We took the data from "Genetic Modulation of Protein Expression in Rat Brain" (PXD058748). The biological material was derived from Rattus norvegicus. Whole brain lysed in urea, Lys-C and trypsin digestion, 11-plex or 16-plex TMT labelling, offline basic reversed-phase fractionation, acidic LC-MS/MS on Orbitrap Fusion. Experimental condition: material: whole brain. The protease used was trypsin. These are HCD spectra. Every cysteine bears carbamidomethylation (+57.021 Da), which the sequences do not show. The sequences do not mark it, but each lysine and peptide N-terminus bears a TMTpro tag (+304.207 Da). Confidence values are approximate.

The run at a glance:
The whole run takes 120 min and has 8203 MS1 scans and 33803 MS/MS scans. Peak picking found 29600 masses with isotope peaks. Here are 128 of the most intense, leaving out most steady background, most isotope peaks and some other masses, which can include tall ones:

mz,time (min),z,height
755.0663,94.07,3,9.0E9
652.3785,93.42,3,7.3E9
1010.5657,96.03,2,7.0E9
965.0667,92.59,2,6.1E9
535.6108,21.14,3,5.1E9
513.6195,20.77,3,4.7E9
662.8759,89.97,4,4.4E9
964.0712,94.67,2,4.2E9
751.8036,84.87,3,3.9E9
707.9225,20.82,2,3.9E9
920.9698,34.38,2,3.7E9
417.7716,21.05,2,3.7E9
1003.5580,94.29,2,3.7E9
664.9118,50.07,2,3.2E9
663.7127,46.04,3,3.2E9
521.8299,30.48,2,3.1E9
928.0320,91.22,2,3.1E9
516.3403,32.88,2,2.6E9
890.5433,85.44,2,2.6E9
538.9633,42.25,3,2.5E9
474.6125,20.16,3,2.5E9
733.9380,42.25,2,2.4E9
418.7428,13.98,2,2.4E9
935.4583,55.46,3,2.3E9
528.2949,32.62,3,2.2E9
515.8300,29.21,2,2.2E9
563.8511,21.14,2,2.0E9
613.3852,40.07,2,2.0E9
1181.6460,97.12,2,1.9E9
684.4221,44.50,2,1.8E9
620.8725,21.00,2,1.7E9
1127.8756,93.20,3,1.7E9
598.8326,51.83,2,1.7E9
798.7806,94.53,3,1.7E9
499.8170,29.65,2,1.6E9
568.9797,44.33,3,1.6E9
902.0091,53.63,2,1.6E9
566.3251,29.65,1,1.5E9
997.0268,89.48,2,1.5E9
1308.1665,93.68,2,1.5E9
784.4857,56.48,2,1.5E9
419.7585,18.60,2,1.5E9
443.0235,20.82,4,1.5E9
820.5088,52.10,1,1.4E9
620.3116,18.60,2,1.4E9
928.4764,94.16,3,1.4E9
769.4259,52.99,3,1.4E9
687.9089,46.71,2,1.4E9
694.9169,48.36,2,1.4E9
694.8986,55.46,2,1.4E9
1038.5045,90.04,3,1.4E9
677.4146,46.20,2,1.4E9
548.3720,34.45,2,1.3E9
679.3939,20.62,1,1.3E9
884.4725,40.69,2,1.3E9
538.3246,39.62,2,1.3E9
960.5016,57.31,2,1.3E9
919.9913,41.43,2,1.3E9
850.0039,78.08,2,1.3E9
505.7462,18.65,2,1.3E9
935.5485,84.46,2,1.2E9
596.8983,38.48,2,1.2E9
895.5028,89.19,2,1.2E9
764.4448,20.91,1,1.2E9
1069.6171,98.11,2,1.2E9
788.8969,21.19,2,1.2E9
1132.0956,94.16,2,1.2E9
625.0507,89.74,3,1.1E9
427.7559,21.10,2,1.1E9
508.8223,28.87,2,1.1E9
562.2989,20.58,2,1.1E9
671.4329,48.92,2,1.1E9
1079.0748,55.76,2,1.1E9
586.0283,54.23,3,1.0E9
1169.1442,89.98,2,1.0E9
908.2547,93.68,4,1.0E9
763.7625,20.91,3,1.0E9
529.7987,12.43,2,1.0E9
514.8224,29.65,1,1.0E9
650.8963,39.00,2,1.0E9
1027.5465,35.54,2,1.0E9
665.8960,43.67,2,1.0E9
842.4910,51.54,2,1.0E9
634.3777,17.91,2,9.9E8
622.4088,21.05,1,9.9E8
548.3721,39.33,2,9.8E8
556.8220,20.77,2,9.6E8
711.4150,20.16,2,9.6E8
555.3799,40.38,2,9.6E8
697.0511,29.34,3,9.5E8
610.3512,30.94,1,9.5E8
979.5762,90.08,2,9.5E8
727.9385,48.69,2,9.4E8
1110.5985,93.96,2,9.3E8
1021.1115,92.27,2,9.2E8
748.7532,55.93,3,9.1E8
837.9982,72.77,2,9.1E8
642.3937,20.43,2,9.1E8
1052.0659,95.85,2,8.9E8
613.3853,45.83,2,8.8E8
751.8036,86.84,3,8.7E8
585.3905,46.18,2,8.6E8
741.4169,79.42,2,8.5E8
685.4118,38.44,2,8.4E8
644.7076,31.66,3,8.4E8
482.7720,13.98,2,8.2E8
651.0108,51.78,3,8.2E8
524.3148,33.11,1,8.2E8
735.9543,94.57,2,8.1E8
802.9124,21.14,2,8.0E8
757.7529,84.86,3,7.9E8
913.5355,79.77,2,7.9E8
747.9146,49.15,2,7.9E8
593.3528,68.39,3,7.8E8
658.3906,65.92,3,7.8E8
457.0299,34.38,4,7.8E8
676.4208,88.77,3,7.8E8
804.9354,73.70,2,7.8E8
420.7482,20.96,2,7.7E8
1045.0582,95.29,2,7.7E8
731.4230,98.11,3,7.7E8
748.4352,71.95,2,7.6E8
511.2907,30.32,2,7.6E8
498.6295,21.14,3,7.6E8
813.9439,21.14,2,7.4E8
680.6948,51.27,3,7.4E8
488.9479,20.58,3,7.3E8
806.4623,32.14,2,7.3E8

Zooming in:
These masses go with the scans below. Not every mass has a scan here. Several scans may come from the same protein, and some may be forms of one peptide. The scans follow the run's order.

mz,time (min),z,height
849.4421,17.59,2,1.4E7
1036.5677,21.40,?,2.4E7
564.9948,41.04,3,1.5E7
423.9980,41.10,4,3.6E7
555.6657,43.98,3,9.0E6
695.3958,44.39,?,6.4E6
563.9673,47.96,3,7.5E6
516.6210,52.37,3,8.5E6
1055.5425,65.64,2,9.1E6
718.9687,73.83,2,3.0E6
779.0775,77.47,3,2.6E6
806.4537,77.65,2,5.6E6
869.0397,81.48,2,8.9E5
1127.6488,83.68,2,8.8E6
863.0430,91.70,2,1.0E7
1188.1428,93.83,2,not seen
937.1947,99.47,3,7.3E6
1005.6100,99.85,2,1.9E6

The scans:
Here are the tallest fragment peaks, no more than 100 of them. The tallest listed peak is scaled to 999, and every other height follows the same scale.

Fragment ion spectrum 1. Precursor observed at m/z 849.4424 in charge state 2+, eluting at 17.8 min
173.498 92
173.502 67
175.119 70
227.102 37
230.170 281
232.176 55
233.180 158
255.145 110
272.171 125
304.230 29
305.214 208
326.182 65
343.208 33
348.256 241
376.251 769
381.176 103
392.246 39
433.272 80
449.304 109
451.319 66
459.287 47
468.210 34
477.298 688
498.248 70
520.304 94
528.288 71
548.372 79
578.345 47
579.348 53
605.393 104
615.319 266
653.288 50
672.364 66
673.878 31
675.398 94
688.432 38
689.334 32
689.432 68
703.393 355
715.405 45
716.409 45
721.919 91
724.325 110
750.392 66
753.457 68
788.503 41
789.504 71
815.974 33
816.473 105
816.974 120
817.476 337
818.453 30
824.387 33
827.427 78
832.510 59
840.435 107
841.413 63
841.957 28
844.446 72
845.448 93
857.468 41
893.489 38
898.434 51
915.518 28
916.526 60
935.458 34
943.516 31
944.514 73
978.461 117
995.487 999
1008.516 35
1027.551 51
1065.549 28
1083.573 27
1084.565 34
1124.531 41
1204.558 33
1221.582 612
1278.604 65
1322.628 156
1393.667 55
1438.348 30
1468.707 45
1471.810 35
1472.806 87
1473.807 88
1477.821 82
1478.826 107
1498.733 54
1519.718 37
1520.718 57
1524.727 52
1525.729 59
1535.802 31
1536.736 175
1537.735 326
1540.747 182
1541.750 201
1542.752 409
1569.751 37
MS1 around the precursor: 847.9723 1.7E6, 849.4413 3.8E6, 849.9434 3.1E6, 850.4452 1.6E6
Assignments: y1 at 175.119, y2 at 272.171, y3 at 343.208, y5 at 528.288, y6 at 615.319, y8 at 841.413, y9 at 898.434, y10 at 995.487, y10^2 at 498.248, y11 at 1124.531, y12 at 1221.582, y13 at 1322.628, b1 at 376.251, b2 at 477.298, b4 at 703.393, b6 at 857.468, y2-17 at 255.145, y3-17 at 326.182, y8-17 at 824.387, y10-17 at 978.461, y12-17 at 1204.558, b2-18 at 459.287, b8-18 at 1065.549, a1 at 348.256, a2 at 449.304, a4 at 675.398, prec-18^2 at 840.435, int PE at 227.102, int PEPG at 381.176, int PGPES at 468.210, whole tag at 305.214
First choice: ATPEPGPESGQAPR (very high)
From: C2 calcium-dependent domain containing 4C (C2cd4c, A0ABK0LDH7)
Probable second peptide in the scan: ATTHEVM[Oxidation]GPK, 2+, precursor 847.97. Ions: y1 at 451.319, y2 at 548.372, b3 at 578.345, y3 at 605.393, b4 at 715.405, b5 at 844.446, b6 at 943.516

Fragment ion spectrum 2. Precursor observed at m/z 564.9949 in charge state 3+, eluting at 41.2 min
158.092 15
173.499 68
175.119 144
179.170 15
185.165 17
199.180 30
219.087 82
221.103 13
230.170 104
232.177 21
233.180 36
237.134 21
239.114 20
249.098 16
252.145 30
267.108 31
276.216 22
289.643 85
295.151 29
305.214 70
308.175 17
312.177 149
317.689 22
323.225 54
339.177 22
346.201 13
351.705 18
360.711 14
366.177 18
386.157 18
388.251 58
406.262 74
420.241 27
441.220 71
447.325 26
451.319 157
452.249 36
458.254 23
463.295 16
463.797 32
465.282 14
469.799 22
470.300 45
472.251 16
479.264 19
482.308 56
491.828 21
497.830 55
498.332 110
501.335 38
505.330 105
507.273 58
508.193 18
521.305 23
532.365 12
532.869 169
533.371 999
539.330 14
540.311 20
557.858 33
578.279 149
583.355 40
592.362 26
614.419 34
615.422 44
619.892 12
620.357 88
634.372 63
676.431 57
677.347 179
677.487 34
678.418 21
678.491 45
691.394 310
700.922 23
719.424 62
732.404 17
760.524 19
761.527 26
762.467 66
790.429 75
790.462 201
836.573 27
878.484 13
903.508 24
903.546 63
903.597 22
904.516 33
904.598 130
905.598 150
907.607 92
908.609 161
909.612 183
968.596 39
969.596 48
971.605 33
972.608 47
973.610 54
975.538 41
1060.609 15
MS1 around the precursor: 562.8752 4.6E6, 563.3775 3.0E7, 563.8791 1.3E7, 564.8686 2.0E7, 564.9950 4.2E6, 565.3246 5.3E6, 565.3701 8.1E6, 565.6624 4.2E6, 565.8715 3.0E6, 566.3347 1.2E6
Assignments: y1 at 175.119, y2 at 312.177, y3 at 441.220, y4 at 578.279, y4^2 at 289.643, y5 at 677.347, y5^2 at 339.177, y6 at 790.429, y7 at 903.508, b1 at 406.262, b2 at 505.330, b3 at 634.372, b4 at 691.394, b5 at 790.462, b6 at 903.546, y1-17 at 158.092, y2-17 at 295.151, y9-18^2 at 521.305, a5 at 762.467, int VHE at 366.177, int IVHE at 479.264, whole tag at 305.214
First choice: TVEGVLIVHEHR (very high)
From: Cleavage and polyadenylation specificity factor subunit 5 (Nudt21, Q4KM65)

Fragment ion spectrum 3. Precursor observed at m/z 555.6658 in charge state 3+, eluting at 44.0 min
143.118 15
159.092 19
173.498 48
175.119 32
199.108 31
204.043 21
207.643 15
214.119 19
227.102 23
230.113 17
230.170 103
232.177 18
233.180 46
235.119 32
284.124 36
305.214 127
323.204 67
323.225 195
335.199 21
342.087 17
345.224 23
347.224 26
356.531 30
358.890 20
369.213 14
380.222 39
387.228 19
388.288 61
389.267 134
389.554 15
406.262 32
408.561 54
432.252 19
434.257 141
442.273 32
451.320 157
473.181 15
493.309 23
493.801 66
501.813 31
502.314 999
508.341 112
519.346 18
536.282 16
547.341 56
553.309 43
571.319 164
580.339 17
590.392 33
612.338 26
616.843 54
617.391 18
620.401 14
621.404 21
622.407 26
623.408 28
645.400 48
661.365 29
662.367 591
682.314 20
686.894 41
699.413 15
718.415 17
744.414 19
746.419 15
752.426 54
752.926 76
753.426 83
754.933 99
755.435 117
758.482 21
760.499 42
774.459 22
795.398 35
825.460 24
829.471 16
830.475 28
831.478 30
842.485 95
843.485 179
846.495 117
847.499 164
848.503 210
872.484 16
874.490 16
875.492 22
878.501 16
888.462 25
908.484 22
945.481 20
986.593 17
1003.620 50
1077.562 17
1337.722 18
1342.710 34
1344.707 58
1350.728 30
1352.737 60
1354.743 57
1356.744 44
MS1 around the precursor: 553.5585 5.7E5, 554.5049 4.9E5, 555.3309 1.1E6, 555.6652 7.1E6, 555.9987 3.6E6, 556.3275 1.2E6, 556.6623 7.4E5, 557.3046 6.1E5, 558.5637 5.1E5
Assignments: y1 at 451.320, y4^2 at 389.267, y6 at 1003.620, y6^2 at 502.314, b1 at 434.257, b2 at 547.341, b3 at 662.367, b5 at 888.462, b6 at 945.481, y2-17 at 590.392, y4-17 at 760.499, y6-17 at 986.593, y6-18^2 at 493.309, y6-17^2 at 493.801, a1 at 406.262, a2 at 519.346, int PEG at 284.124, int PEGLR at 553.309, whole tag at 305.214
First choice: ELDPEGLRK (moderate)
From: Protein OS-9 (Os9, Q5RKH6), if the peptide is right

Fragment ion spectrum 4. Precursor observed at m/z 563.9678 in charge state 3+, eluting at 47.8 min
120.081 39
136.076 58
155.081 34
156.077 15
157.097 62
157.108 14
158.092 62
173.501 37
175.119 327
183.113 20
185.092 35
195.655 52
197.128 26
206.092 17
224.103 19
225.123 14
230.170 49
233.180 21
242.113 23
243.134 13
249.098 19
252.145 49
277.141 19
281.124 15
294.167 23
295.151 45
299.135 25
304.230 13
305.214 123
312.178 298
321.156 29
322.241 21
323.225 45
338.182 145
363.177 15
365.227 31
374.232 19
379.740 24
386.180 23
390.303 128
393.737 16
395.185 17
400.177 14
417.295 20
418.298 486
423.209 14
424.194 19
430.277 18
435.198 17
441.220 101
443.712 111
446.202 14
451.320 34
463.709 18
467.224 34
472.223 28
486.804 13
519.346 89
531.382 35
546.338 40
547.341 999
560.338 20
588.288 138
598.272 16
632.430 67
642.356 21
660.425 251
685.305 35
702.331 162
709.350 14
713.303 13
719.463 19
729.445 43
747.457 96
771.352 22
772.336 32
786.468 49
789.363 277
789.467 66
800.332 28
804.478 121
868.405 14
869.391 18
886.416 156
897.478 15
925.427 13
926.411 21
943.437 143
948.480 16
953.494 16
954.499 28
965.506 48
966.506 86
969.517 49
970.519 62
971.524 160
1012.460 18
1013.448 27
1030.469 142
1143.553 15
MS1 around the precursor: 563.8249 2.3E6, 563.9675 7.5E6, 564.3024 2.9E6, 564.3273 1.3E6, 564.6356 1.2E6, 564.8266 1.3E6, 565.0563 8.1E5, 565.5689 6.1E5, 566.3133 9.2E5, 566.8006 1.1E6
Assignments: y1 at 175.119, y2 at 312.178, y3 at 441.220, y4 at 588.288, y5 at 702.331, y6 at 789.363, y6^2 at 395.185, y7 at 886.416, y7^2 at 443.712, y8 at 943.437, y8^2 at 472.223, y9 at 1030.469, y10 at 1143.553, b1 at 418.298, b2 at 547.341, b3 at 660.425, b4 at 747.457, b5 at 804.478, y1-18 at 157.108, y1-17 at 158.092, y2-18 at 294.167, y2-17 at 295.151, y3-18 at 423.209, y3-17 at 424.194, y5-17 at 685.305, y6-18 at 771.352, y6-17 at 772.336, y6-18^2 at 386.180, y7-18 at 868.405, y7-17 at 869.391, y7-17^2 at 435.198, y8-18 at 925.427, y8-17 at 926.411, y8-17^2 at 463.709, y9-18 at 1012.460, y9-17 at 1013.448, b4-18 at 729.445, b5-18 at 786.468, a1 at 390.303, a2 at 519.346, a3 at 632.430, a4 at 719.463, int GP at 155.081, int PS-28 at 157.097, int PS at 185.092, int SGP-18 at 224.103, int EI-18 at 225.123, int SGP at 242.113, int EI at 243.134, int PSN-18 at 281.124, int PSN at 299.135, int PSNF at 446.202, imm(F) at 120.081, whole tag at 305.214
First choice: IEISGPSNFEHR (very high)
From: Serine/threonine-protein kinase PAK 5 (Pak5, D4A280)

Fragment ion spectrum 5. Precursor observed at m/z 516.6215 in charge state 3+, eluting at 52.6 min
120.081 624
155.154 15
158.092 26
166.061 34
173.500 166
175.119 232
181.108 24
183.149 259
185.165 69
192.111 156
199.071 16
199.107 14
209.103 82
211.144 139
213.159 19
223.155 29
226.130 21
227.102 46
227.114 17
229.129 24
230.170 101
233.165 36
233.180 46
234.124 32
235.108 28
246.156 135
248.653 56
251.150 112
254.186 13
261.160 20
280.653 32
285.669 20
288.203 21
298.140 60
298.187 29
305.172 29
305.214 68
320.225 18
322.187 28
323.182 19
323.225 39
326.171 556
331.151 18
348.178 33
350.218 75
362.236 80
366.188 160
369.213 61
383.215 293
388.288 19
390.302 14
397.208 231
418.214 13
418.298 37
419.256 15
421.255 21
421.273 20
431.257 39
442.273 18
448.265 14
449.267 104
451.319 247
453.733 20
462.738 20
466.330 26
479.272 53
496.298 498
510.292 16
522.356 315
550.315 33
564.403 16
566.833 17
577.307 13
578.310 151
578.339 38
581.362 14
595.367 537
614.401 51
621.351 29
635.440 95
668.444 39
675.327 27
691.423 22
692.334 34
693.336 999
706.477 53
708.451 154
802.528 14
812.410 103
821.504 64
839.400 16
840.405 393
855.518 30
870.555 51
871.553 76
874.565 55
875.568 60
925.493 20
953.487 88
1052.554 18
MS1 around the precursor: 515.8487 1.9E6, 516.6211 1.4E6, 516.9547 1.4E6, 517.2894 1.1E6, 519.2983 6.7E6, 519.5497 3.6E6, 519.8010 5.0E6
Assignments: y1 at 175.119, y2 at 246.156, y3 at 383.215, y3^2 at 192.111, y4 at 496.298, y4^2 at 248.653, y5 at 595.367, y5^2 at 298.187, y6 at 708.451, y7 at 855.518, b1 at 362.236, b2 at 449.267, b3 at 578.310, b4 at 693.336, b5 at 840.405, b6 at 953.487, b7 at 1052.554, y1-17 at 158.092, y2-17 at 229.129, y3-17 at 366.188, y4-17 at 479.272, y5-17 at 578.339, y6-17 at 691.423, b2-18 at 431.257, b4-18 at 675.327, a2 at 421.273, a3 at 550.315, a5 at 812.410, a6 at 925.493, int HA-28 at 181.108, int LV-28 at 185.165, int HA at 209.103, int LV at 213.159, int IH-28 at 223.155, int FL-28 at 233.165, int IH at 251.150, int FL at 261.160, int IHA at 322.187, int VIH at 350.218, int VIHA at 421.255, imm(F) at 120.081, whole tag at 305.214
First choice: GSEDFLVIHAR (very high)
From: DmX-like protein 1 (Dmxl1, A0A8I5ZU67)

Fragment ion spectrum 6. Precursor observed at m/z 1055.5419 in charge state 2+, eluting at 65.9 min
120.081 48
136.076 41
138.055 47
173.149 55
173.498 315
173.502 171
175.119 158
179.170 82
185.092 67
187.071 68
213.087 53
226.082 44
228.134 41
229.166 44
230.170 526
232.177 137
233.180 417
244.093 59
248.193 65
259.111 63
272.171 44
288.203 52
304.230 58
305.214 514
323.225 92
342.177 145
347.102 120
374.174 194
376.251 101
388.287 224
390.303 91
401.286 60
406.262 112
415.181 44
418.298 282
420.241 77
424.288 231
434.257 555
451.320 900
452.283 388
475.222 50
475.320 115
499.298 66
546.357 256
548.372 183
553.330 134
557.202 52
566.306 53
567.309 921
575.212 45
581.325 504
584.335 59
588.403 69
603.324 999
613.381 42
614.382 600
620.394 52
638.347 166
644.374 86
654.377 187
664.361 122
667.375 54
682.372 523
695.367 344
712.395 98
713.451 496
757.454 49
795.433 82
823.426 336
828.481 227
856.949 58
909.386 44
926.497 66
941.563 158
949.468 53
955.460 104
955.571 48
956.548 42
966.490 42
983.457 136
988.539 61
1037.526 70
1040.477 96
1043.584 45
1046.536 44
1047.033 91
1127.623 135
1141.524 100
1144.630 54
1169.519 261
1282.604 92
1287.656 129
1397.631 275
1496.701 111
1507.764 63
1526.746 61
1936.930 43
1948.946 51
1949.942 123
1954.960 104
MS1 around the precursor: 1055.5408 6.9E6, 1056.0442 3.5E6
Assignments: y1 at 451.320, y2 at 614.382, y3 at 713.451, y4 at 828.481, y5 at 941.563, y7 at 1127.623, y8 at 1287.656, b1 at 452.283, b2 at 567.309, b3 at 695.367, b4 at 823.426, b5 at 983.457, b6 at 1040.477, b7 at 1169.519, b8 at 1282.604, b9 at 1397.631, b10 at 1496.701, y10-17 at 1526.746, a1 at 424.288, a3 at 667.375, a4 at 795.433, a5 at 955.460, a7 at 1141.524, prec-18^2 at 1046.536, prec-17^2 at 1047.033, int CGE at 347.102, int GELD at 415.181, imm(F) at 120.081, imm(Y) at 136.076, whole tag at 305.214
First choice: FDQQCGELDVYK (very high)
From: Guanylate cyclase soluble subunit alpha-1 (Gucy1a1, P19686)

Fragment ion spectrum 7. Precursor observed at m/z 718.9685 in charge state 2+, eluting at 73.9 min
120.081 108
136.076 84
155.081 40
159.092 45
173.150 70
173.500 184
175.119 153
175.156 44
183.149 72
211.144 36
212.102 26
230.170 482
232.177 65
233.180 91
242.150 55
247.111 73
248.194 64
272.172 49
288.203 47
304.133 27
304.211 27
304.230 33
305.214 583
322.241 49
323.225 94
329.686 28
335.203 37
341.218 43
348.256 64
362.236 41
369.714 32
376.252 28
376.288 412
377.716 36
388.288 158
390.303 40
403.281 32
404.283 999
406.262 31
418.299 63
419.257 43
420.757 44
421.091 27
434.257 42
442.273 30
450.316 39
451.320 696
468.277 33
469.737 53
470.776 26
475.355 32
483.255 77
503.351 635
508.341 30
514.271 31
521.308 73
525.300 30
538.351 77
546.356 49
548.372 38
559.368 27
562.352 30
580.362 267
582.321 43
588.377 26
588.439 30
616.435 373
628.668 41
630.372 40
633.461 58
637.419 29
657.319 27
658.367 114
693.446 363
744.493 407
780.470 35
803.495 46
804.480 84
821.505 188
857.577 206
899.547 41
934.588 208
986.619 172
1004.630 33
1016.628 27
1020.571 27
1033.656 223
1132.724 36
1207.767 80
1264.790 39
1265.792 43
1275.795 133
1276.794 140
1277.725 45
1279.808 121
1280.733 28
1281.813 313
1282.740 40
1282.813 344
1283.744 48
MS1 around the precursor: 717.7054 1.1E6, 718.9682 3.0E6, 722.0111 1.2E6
Assignments: y1 at 451.320, y2 at 580.362, y3 at 693.446, y4 at 821.505, y5 at 934.588, y6 at 1033.656, b1 at 404.283, b2 at 503.351, b3 at 616.435, b4 at 744.493, b5 at 857.577, b6 at 986.619, y2-18 at 562.352, y4-18 at 803.495, y4-17 at 804.480, y6-17 at 1016.628, a1 at 376.288, a2 at 475.355, a3 at 588.439, int LQ at 242.150, int VLQ at 341.218, whole tag at 305.214
First choice: VVLQLEK (very high)
From: DNA repair protein XRCC1 (Xrcc1, Q9ESZ0) (or a close relative)

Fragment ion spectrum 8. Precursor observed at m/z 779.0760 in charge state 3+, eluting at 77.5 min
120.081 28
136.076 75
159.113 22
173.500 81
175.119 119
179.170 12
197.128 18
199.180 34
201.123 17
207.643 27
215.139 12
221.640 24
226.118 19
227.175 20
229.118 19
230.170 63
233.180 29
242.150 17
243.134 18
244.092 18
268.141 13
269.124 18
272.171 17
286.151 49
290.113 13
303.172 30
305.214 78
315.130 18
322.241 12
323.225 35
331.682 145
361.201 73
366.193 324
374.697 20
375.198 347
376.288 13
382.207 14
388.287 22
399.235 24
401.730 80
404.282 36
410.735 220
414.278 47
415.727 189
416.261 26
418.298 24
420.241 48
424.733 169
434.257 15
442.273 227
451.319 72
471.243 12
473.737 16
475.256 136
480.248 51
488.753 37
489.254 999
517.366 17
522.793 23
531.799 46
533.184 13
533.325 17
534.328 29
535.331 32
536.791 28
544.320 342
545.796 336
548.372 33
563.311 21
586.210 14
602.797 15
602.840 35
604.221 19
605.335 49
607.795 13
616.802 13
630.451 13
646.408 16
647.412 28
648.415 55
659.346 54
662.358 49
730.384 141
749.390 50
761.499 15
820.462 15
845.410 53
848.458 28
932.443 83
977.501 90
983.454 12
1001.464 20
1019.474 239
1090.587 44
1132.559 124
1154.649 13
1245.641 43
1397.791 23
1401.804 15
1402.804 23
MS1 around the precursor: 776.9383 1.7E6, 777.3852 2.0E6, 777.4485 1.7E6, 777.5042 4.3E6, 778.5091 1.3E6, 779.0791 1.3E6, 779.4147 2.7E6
Assignments: y1 at 175.119, y3 at 416.261, y5 at 544.320, y6 at 659.346, y7 at 730.384, y8 at 845.410, y9 at 932.443, y10 at 1019.474, y11 at 1132.559, y12 at 1245.641, b1 at 442.273, b1^2 at 221.640, b2 at 605.335, b3 at 662.358, b3^2 at 331.682, b4 at 749.390, b4^2 at 375.198, b5 at 848.458, b5^2 at 424.733, b6 at 977.501, b6^2 at 489.254, b7 at 1090.587, b7^2 at 545.796, y2-17 at 286.151, y3-17 at 399.235, y10-18 at 1001.464, b4-18^2 at 366.193, b5-18^2 at 415.727, b6-18^2 at 480.248, b7-18^2 at 536.791, a1 at 414.278, a5 at 820.462, int LL-28 at 199.180, int IS at 201.123, int EL-28 at 215.139, int LL at 227.175, int VE at 229.118, int IQ at 242.150, int EL at 243.134, int ADG at 244.092, int ADGA at 315.130, imm(Y) at 136.076, whole tag at 305.214
First choice: HYGSVELLISSDADGAIQR (very high)
From: GTPase activating Rap/RanGAP domain-like 3 (Garnl3, A0A8I5ZUD1)

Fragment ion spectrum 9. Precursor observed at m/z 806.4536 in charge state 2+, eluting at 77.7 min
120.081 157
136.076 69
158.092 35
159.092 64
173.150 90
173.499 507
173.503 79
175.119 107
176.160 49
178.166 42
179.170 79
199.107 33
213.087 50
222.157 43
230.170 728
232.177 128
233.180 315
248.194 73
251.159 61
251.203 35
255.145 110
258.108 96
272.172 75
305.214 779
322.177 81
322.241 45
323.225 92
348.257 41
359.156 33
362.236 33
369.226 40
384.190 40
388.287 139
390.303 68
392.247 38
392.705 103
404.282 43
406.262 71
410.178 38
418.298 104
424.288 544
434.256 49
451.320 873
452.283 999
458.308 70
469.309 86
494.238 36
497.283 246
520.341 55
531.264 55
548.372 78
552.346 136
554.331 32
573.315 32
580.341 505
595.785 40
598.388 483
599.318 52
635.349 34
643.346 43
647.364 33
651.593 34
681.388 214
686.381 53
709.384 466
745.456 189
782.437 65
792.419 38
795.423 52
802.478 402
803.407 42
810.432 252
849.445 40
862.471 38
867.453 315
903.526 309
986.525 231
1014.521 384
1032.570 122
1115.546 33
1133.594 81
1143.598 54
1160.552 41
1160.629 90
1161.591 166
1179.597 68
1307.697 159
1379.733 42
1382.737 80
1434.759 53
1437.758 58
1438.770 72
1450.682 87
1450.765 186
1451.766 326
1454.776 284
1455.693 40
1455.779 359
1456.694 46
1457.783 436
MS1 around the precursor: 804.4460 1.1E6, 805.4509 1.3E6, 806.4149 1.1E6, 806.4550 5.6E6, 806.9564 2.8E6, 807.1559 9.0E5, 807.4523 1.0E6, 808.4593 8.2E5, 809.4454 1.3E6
Assignments: y1 at 451.320, y2 at 598.388, y3 at 745.456, y4 at 802.478, y5 at 903.526, y6 at 1032.570, y7 at 1160.629, b1 at 452.283, b2 at 580.341, b3 at 709.384, b4 at 810.432, b5 at 867.453, b6 at 1014.521, b7 at 1161.591, b4-18 at 792.419, b5-18 at 849.445, a1 at 424.288, a2 at 552.346, a3 at 681.388, a4 at 782.437, a6 at 986.525, a7 at 1133.594, int QE at 258.108, int QET at 359.156, imm(F) at 120.081, whole tag at 305.214
First choice: FQETGFFK (very high)
From: STAM-binding protein (Stambp, Q8R424)

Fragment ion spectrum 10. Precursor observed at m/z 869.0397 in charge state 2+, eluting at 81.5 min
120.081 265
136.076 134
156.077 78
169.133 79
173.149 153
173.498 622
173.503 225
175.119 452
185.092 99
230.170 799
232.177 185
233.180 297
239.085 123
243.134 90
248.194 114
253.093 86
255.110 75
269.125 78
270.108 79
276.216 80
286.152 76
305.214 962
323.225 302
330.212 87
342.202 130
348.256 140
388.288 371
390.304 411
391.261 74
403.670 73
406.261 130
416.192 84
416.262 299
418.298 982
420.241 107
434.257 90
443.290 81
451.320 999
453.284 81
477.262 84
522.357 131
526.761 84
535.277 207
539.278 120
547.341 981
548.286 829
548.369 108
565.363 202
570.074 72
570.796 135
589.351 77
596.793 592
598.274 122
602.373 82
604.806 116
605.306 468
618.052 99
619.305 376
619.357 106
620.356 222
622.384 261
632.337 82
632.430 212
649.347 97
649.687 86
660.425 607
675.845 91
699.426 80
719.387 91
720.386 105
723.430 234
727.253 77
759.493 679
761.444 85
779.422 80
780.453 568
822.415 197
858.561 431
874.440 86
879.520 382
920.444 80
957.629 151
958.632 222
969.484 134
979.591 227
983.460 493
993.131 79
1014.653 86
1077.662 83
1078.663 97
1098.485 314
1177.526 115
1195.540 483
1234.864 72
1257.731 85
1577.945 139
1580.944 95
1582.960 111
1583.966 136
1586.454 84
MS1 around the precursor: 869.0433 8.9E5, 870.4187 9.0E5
Assignments: y1 at 451.320, y2 at 565.363, y3 at 622.384, y4 at 723.430, y5 at 780.453, y6 at 879.520, y8 at 1077.662, b1 at 418.298, b2 at 547.341, b3 at 660.425, b4 at 759.493, b5 at 858.561, b6 at 957.629, b7 at 1014.653, a1 at 390.304, a3 at 632.430, int EIV at 342.202, whole tag at 305.214, y8+i at 1078.663
First choice: IEIVVVGTGNK (very high)
From: NADH dehydrogenase [ubiquinone] 1 alpha subcomplex assembly factor 3 (Ndufaf3, O08776)

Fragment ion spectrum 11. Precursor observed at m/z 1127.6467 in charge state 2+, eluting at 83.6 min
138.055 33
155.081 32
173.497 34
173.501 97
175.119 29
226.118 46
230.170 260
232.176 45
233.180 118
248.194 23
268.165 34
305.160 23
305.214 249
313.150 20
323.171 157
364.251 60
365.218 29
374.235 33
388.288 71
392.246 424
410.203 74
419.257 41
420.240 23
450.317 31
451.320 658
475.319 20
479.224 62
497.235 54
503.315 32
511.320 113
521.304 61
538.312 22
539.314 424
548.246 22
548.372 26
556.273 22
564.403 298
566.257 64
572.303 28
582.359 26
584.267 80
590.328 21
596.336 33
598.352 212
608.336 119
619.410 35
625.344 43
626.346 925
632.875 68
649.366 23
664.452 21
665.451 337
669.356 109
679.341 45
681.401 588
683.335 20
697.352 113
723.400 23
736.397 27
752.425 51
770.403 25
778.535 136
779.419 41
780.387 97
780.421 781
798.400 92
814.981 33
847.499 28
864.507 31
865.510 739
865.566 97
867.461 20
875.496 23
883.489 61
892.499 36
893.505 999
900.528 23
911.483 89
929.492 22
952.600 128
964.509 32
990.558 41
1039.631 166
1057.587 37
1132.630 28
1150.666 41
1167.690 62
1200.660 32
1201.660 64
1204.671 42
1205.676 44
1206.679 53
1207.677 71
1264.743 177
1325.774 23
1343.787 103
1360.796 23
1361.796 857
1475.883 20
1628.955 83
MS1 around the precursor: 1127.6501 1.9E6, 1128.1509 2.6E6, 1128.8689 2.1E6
Assignments: y1 at 451.320, y2 at 564.403, y3 at 665.451, y4 at 778.535, y5 at 865.566, y6 at 952.600, y7 at 1039.631, y8 at 1167.690, y9 at 1264.743, y9^2 at 632.875, y10 at 1361.796, y10^2 at 681.401, y13 at 1628.955, y13^2 at 814.981, b1 at 392.246, b2 at 539.314, b3 at 626.346, b4 at 723.400, b5 at 780.421, b6 at 893.505, b7 at 990.558, y8-17 at 1150.666, y10-18 at 1343.787, b2-18 at 521.304, b3-18 at 608.336, b6-18 at 875.496, a1 at 364.251, a2 at 511.320, a3 at 598.352, a5 at 752.425, a6 at 865.510, int PG at 155.081, int PQ at 226.118, int PGL at 268.165, int PQS at 313.150, int PPQ at 323.171, int PGLP at 365.218, int PPQS at 410.203, int PPQSS at 497.235, int PPQSSS at 584.267, int PGLPPQ at 590.328, whole tag at 305.214
First choice: SFSPGLPPQSSSLTLK (very high)
From: Similar to dJ881L22.2 (Novel protein) (Predicted), isoform CRA_a (Fitm2, A6JX31)

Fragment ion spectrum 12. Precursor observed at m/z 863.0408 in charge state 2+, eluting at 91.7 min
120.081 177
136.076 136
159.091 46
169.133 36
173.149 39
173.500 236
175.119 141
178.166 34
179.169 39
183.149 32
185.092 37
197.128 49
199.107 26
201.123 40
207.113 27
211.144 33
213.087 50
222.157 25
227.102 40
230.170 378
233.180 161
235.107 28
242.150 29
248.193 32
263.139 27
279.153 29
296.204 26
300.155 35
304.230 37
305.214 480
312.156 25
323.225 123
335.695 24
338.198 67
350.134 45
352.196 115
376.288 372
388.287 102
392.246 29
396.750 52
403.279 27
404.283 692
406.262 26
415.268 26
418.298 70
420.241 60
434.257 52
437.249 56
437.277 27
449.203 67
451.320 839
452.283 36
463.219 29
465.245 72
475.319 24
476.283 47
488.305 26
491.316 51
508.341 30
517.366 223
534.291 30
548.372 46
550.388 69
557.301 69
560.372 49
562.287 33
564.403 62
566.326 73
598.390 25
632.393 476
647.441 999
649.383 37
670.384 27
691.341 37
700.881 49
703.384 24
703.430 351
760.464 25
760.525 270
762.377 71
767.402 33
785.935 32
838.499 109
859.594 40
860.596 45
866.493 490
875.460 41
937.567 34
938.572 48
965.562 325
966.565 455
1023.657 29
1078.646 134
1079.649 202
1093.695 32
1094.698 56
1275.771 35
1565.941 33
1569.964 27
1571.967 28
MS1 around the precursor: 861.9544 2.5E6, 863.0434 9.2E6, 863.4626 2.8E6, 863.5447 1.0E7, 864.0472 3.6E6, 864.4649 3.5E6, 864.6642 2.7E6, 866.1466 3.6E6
Assignments: y1 at 451.320, y2 at 550.388, y3 at 647.441, y4 at 760.525, y5 at 859.594, y7 at 1093.695, b1 at 404.283, b2 at 517.366, b3 at 632.393, b4 at 703.430, b5 at 866.493, b6 at 965.562, b7 at 1078.646, a1 at 376.288, a5 at 838.499, a6 at 937.567, int PV-28 at 169.133, int LP-28 at 183.149, int PV at 197.128, int AY-28 at 207.113, int LP at 211.144, int AY at 235.107, int YV at 263.139, int IDA at 300.155, int DAY at 350.134, int DAYV at 449.203, int IDAY at 463.219, imm(Y) at 136.076, whole tag at 305.214
First choice: VIDAYVLPVK (very high)
From: Transmembrane protein 266 (Tmem266, D3ZYW8)

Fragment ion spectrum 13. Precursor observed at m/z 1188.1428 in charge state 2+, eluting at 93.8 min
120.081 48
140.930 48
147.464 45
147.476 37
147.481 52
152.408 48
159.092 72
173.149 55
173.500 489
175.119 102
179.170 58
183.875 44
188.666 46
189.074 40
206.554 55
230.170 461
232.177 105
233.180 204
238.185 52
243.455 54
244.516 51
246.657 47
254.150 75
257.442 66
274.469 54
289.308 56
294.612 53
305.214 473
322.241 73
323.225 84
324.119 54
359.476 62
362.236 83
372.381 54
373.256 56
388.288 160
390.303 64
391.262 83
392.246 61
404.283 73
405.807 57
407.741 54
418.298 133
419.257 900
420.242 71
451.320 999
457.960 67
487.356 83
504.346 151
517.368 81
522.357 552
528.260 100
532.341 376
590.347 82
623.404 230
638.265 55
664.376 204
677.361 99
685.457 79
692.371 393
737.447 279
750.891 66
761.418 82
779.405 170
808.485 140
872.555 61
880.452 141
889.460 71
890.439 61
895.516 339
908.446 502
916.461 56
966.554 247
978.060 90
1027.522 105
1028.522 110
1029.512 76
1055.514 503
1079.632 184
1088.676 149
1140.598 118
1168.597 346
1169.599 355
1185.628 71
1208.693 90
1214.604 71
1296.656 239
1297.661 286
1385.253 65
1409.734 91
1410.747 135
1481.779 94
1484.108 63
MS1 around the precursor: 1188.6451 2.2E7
Assignments: y1 at 451.320, y2 at 522.357, y3 at 623.404, y4 at 737.447, y5 at 808.485, y6 at 895.516, y7 at 966.554, y8 at 1079.632, b1 at 419.257, b2 at 532.341, b3 at 692.371, b4 at 779.405, b5 at 908.446, b6 at 1055.514, b7 at 1168.597, b8 at 1296.656, b9 at 1409.734, b5-18 at 890.439, a1 at 391.262, a2 at 504.346, a3 at 664.376, a5 at 880.452, a6 at 1027.522, a7 at 1140.598, imm(F) at 120.081, whole tag at 305.214, a6+i at 1028.522, b7+i at 1169.599, b8+i at 1297.661, b9+i at 1410.747
First choice: NLCSEFLQLASANTAK (very high)
From: STAM-binding protein (Stambp, Q8R424)

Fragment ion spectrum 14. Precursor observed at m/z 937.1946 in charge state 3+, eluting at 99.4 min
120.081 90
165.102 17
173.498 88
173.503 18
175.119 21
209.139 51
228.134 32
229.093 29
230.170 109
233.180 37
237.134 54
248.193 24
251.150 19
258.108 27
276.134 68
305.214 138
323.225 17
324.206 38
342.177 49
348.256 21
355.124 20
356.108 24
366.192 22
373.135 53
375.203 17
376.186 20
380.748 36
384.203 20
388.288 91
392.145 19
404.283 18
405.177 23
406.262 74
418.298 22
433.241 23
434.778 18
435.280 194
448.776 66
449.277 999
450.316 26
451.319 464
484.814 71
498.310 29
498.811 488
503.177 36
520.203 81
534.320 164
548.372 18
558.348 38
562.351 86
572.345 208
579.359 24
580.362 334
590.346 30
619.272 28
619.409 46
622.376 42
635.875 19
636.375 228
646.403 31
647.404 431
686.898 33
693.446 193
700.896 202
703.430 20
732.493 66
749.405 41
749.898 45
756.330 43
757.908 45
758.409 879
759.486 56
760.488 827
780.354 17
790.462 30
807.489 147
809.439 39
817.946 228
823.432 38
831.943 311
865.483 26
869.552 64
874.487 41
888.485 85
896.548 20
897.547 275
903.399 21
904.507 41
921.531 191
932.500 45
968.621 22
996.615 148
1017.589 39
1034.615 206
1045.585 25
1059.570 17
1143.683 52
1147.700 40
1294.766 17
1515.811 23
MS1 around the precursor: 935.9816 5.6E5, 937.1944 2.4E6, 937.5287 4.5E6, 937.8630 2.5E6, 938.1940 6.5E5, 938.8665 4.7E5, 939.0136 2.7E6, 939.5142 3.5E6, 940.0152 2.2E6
Assignments: y1 at 451.319, y2 at 580.362, y3 at 693.446, y4 at 807.489, y5 at 921.531, y6 at 1034.615, y7 at 1147.700, y8 at 1294.766, b1 at 406.262, b2 at 534.320, b3 at 647.404, b4 at 760.488, b5 at 897.547, b5^2 at 449.277, b6 at 996.615, b6^2 at 498.811, b7 at 1143.683, b7^2 at 572.345, b8^2 at 636.375, b9^2 at 700.896, b10 at 1515.811, b10^2 at 758.409, b11^2 at 831.943, b12^2 at 888.485, y2-18 at 562.351, y4-17 at 790.462, y5-17 at 904.507, y6-17 at 1017.589, b10-18^2 at 749.405, b10-17^2 at 749.898, b11-17^2 at 823.432, a3 at 619.409, a4 at 732.493, a5 at 869.552, a6 at 968.621, int HV-28 at 209.139, int LN at 228.134, int NN at 229.093, int HV at 237.134, int LH at 251.150, int QE at 258.108, int FQ at 276.134, int LNN at 342.177, int QED-18 at 355.124, int QED at 373.135, int VFQ at 375.203, int DFI at 376.186, int HVF at 384.203, int EDF at 392.145, int FQE at 405.177, int FQED at 520.203, imm(F) at 120.081, whole tag at 305.214
First choice: TQLLHVFQEDFILNNLEK (very high)
From: DmX-like protein 1 (Dmxl1, A0A8I5ZU67)

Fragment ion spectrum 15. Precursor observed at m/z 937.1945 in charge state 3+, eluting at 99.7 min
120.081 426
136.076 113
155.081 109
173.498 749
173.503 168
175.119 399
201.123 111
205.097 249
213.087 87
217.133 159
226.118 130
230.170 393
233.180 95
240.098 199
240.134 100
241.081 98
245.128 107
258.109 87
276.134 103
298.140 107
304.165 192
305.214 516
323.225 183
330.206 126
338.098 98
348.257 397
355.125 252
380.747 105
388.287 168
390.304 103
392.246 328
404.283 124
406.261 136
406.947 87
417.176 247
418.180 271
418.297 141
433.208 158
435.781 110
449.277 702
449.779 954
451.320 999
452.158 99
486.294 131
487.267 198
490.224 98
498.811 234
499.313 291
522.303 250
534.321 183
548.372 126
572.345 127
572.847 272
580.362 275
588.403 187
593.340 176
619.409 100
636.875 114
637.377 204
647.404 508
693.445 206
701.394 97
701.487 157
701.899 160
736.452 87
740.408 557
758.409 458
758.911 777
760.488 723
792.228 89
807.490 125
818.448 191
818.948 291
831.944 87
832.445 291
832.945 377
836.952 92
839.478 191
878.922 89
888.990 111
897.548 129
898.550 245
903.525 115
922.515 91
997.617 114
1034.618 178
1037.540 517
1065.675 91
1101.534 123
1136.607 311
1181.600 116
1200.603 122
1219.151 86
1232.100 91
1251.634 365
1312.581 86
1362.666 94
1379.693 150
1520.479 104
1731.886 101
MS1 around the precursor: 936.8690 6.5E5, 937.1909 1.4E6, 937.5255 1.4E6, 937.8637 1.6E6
Same precursor as scan 14 and at about the same time. Recurring here: that scan's b7^2, b10^2, b11^2, y1, y2, y3, y4 and y6.
Assignments: y1 at 451.320, y2 at 580.362, y3 at 693.445, y4 at 807.490, y6 at 1034.618, b1 at 406.261, b2 at 534.321, b3 at 647.404, b4 at 760.488, b5 at 897.548, b5^2 at 449.277, b6^2 at 498.811, b7^2 at 572.345, b10^2 at 758.409, b11^2 at 831.944, y5-18 at 903.525, a3 at 619.409, imm(F) at 120.081, whole tag at 305.214, b6^2+i at 499.313, b10^2+i at 758.911
First choice: TQLLHVFQEDFILNNLEK (very high)
From: DmX-like protein 1 (Dmxl1, A0A8I5ZU67)

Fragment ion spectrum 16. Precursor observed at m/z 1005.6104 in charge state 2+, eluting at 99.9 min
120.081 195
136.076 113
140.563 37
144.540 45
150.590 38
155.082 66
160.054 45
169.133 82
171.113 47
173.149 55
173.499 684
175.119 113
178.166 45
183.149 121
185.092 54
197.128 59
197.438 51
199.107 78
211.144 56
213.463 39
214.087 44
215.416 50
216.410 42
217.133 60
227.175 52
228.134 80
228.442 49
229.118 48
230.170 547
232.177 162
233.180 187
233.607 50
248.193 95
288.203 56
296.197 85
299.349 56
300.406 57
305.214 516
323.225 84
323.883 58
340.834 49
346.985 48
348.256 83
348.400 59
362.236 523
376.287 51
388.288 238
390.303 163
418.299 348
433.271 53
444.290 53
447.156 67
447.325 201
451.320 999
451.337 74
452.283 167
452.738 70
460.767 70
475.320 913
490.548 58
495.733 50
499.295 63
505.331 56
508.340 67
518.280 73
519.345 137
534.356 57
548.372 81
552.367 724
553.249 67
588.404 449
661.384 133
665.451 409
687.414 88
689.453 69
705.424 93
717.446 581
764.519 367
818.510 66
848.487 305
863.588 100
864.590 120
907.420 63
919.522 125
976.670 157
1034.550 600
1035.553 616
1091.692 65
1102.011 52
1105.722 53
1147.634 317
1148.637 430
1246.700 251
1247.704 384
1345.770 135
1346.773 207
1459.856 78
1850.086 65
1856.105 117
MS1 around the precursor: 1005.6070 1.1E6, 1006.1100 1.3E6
Assignments: y1 at 451.320, y2 at 552.367, y3 at 665.451, y4 at 764.519, y5 at 863.588, y6 at 976.670, y7 at 1091.692, b1 at 362.236, b2 at 475.320, b3 at 588.404, b4 at 717.446, b5 at 848.487, b6 at 919.522, b7 at 1034.550, b8 at 1147.634, b9 at 1246.700, b10 at 1345.770, y2-18 at 534.356, a2 at 447.325, a4 at 689.453, int II at 227.175, int DL at 229.118, int EMAD at 447.156, whole tag at 305.214, b7+i at 1035.553, b8+i at 1148.637, b9+i at 1247.704, b10+i at 1346.773
First choice: GIIEMADLVVITK (very high)
From: Metabolism of cobalamin associated A (Mmaa, A0ABK0LT57)

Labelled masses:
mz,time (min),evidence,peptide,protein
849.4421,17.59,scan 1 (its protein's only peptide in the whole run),ATPEPGPESGQAPR,C2cd4c (rests on one peptide)
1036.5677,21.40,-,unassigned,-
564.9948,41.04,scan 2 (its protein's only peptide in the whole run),TVEGVLIVHEHR,Nudt21 (rests on one peptide)
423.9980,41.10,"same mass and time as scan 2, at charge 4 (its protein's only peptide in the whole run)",TVEGVLIVHEHR,Nudt21 (rests on one peptide)
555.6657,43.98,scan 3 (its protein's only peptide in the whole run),ELDPEGLRK (uncertain),"Os9, if the peptide is right (rests on one peptide)"
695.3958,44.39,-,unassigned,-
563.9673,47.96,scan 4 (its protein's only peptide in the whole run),IEISGPSNFEHR,Pak5 (rests on one peptide)
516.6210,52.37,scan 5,GSEDFLVIHAR,Dmxl1
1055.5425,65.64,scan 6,FDQQCGELDVYK,Gucy1a1
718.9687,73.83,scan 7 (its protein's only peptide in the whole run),VVLQLEK,Xrcc1 (or a close relative) (rests on one peptide)
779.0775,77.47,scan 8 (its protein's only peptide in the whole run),HYGSVELLISSDADGAIQR,Garnl3 (rests on one peptide)
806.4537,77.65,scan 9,FQETGFFK,Stambp
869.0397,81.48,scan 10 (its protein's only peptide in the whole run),IEIVVVGTGNK,Ndufaf3 (rests on one peptide)
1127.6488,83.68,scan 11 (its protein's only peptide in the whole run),SFSPGLPPQSSSLTLK,Fitm2 (rests on one peptide)
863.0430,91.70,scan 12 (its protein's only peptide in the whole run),VIDAYVLPVK,Tmem266 (rests on one peptide)
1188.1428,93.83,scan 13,NLCSEFLQLASANTAK,Stambp
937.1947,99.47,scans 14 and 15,TQLLHVFQEDFILNNLEK,Dmxl1
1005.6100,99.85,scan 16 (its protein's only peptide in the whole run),GIIEMADLVVITK,Mmaa (rests on one peptide)

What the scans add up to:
- Scans 5, 14 and 15: 2 peptides of DmX-like protein 1 (Dmxl1, A0A8I5ZU67). These scans cover residues 827-844 and 2728-2738 of its 3064 residues.
- Scans 9 and 13: 2 peptides of STAM-binding protein (Stambp, Q8R424). These scans cover residues 262-277 and 371-378 of its 424 residues.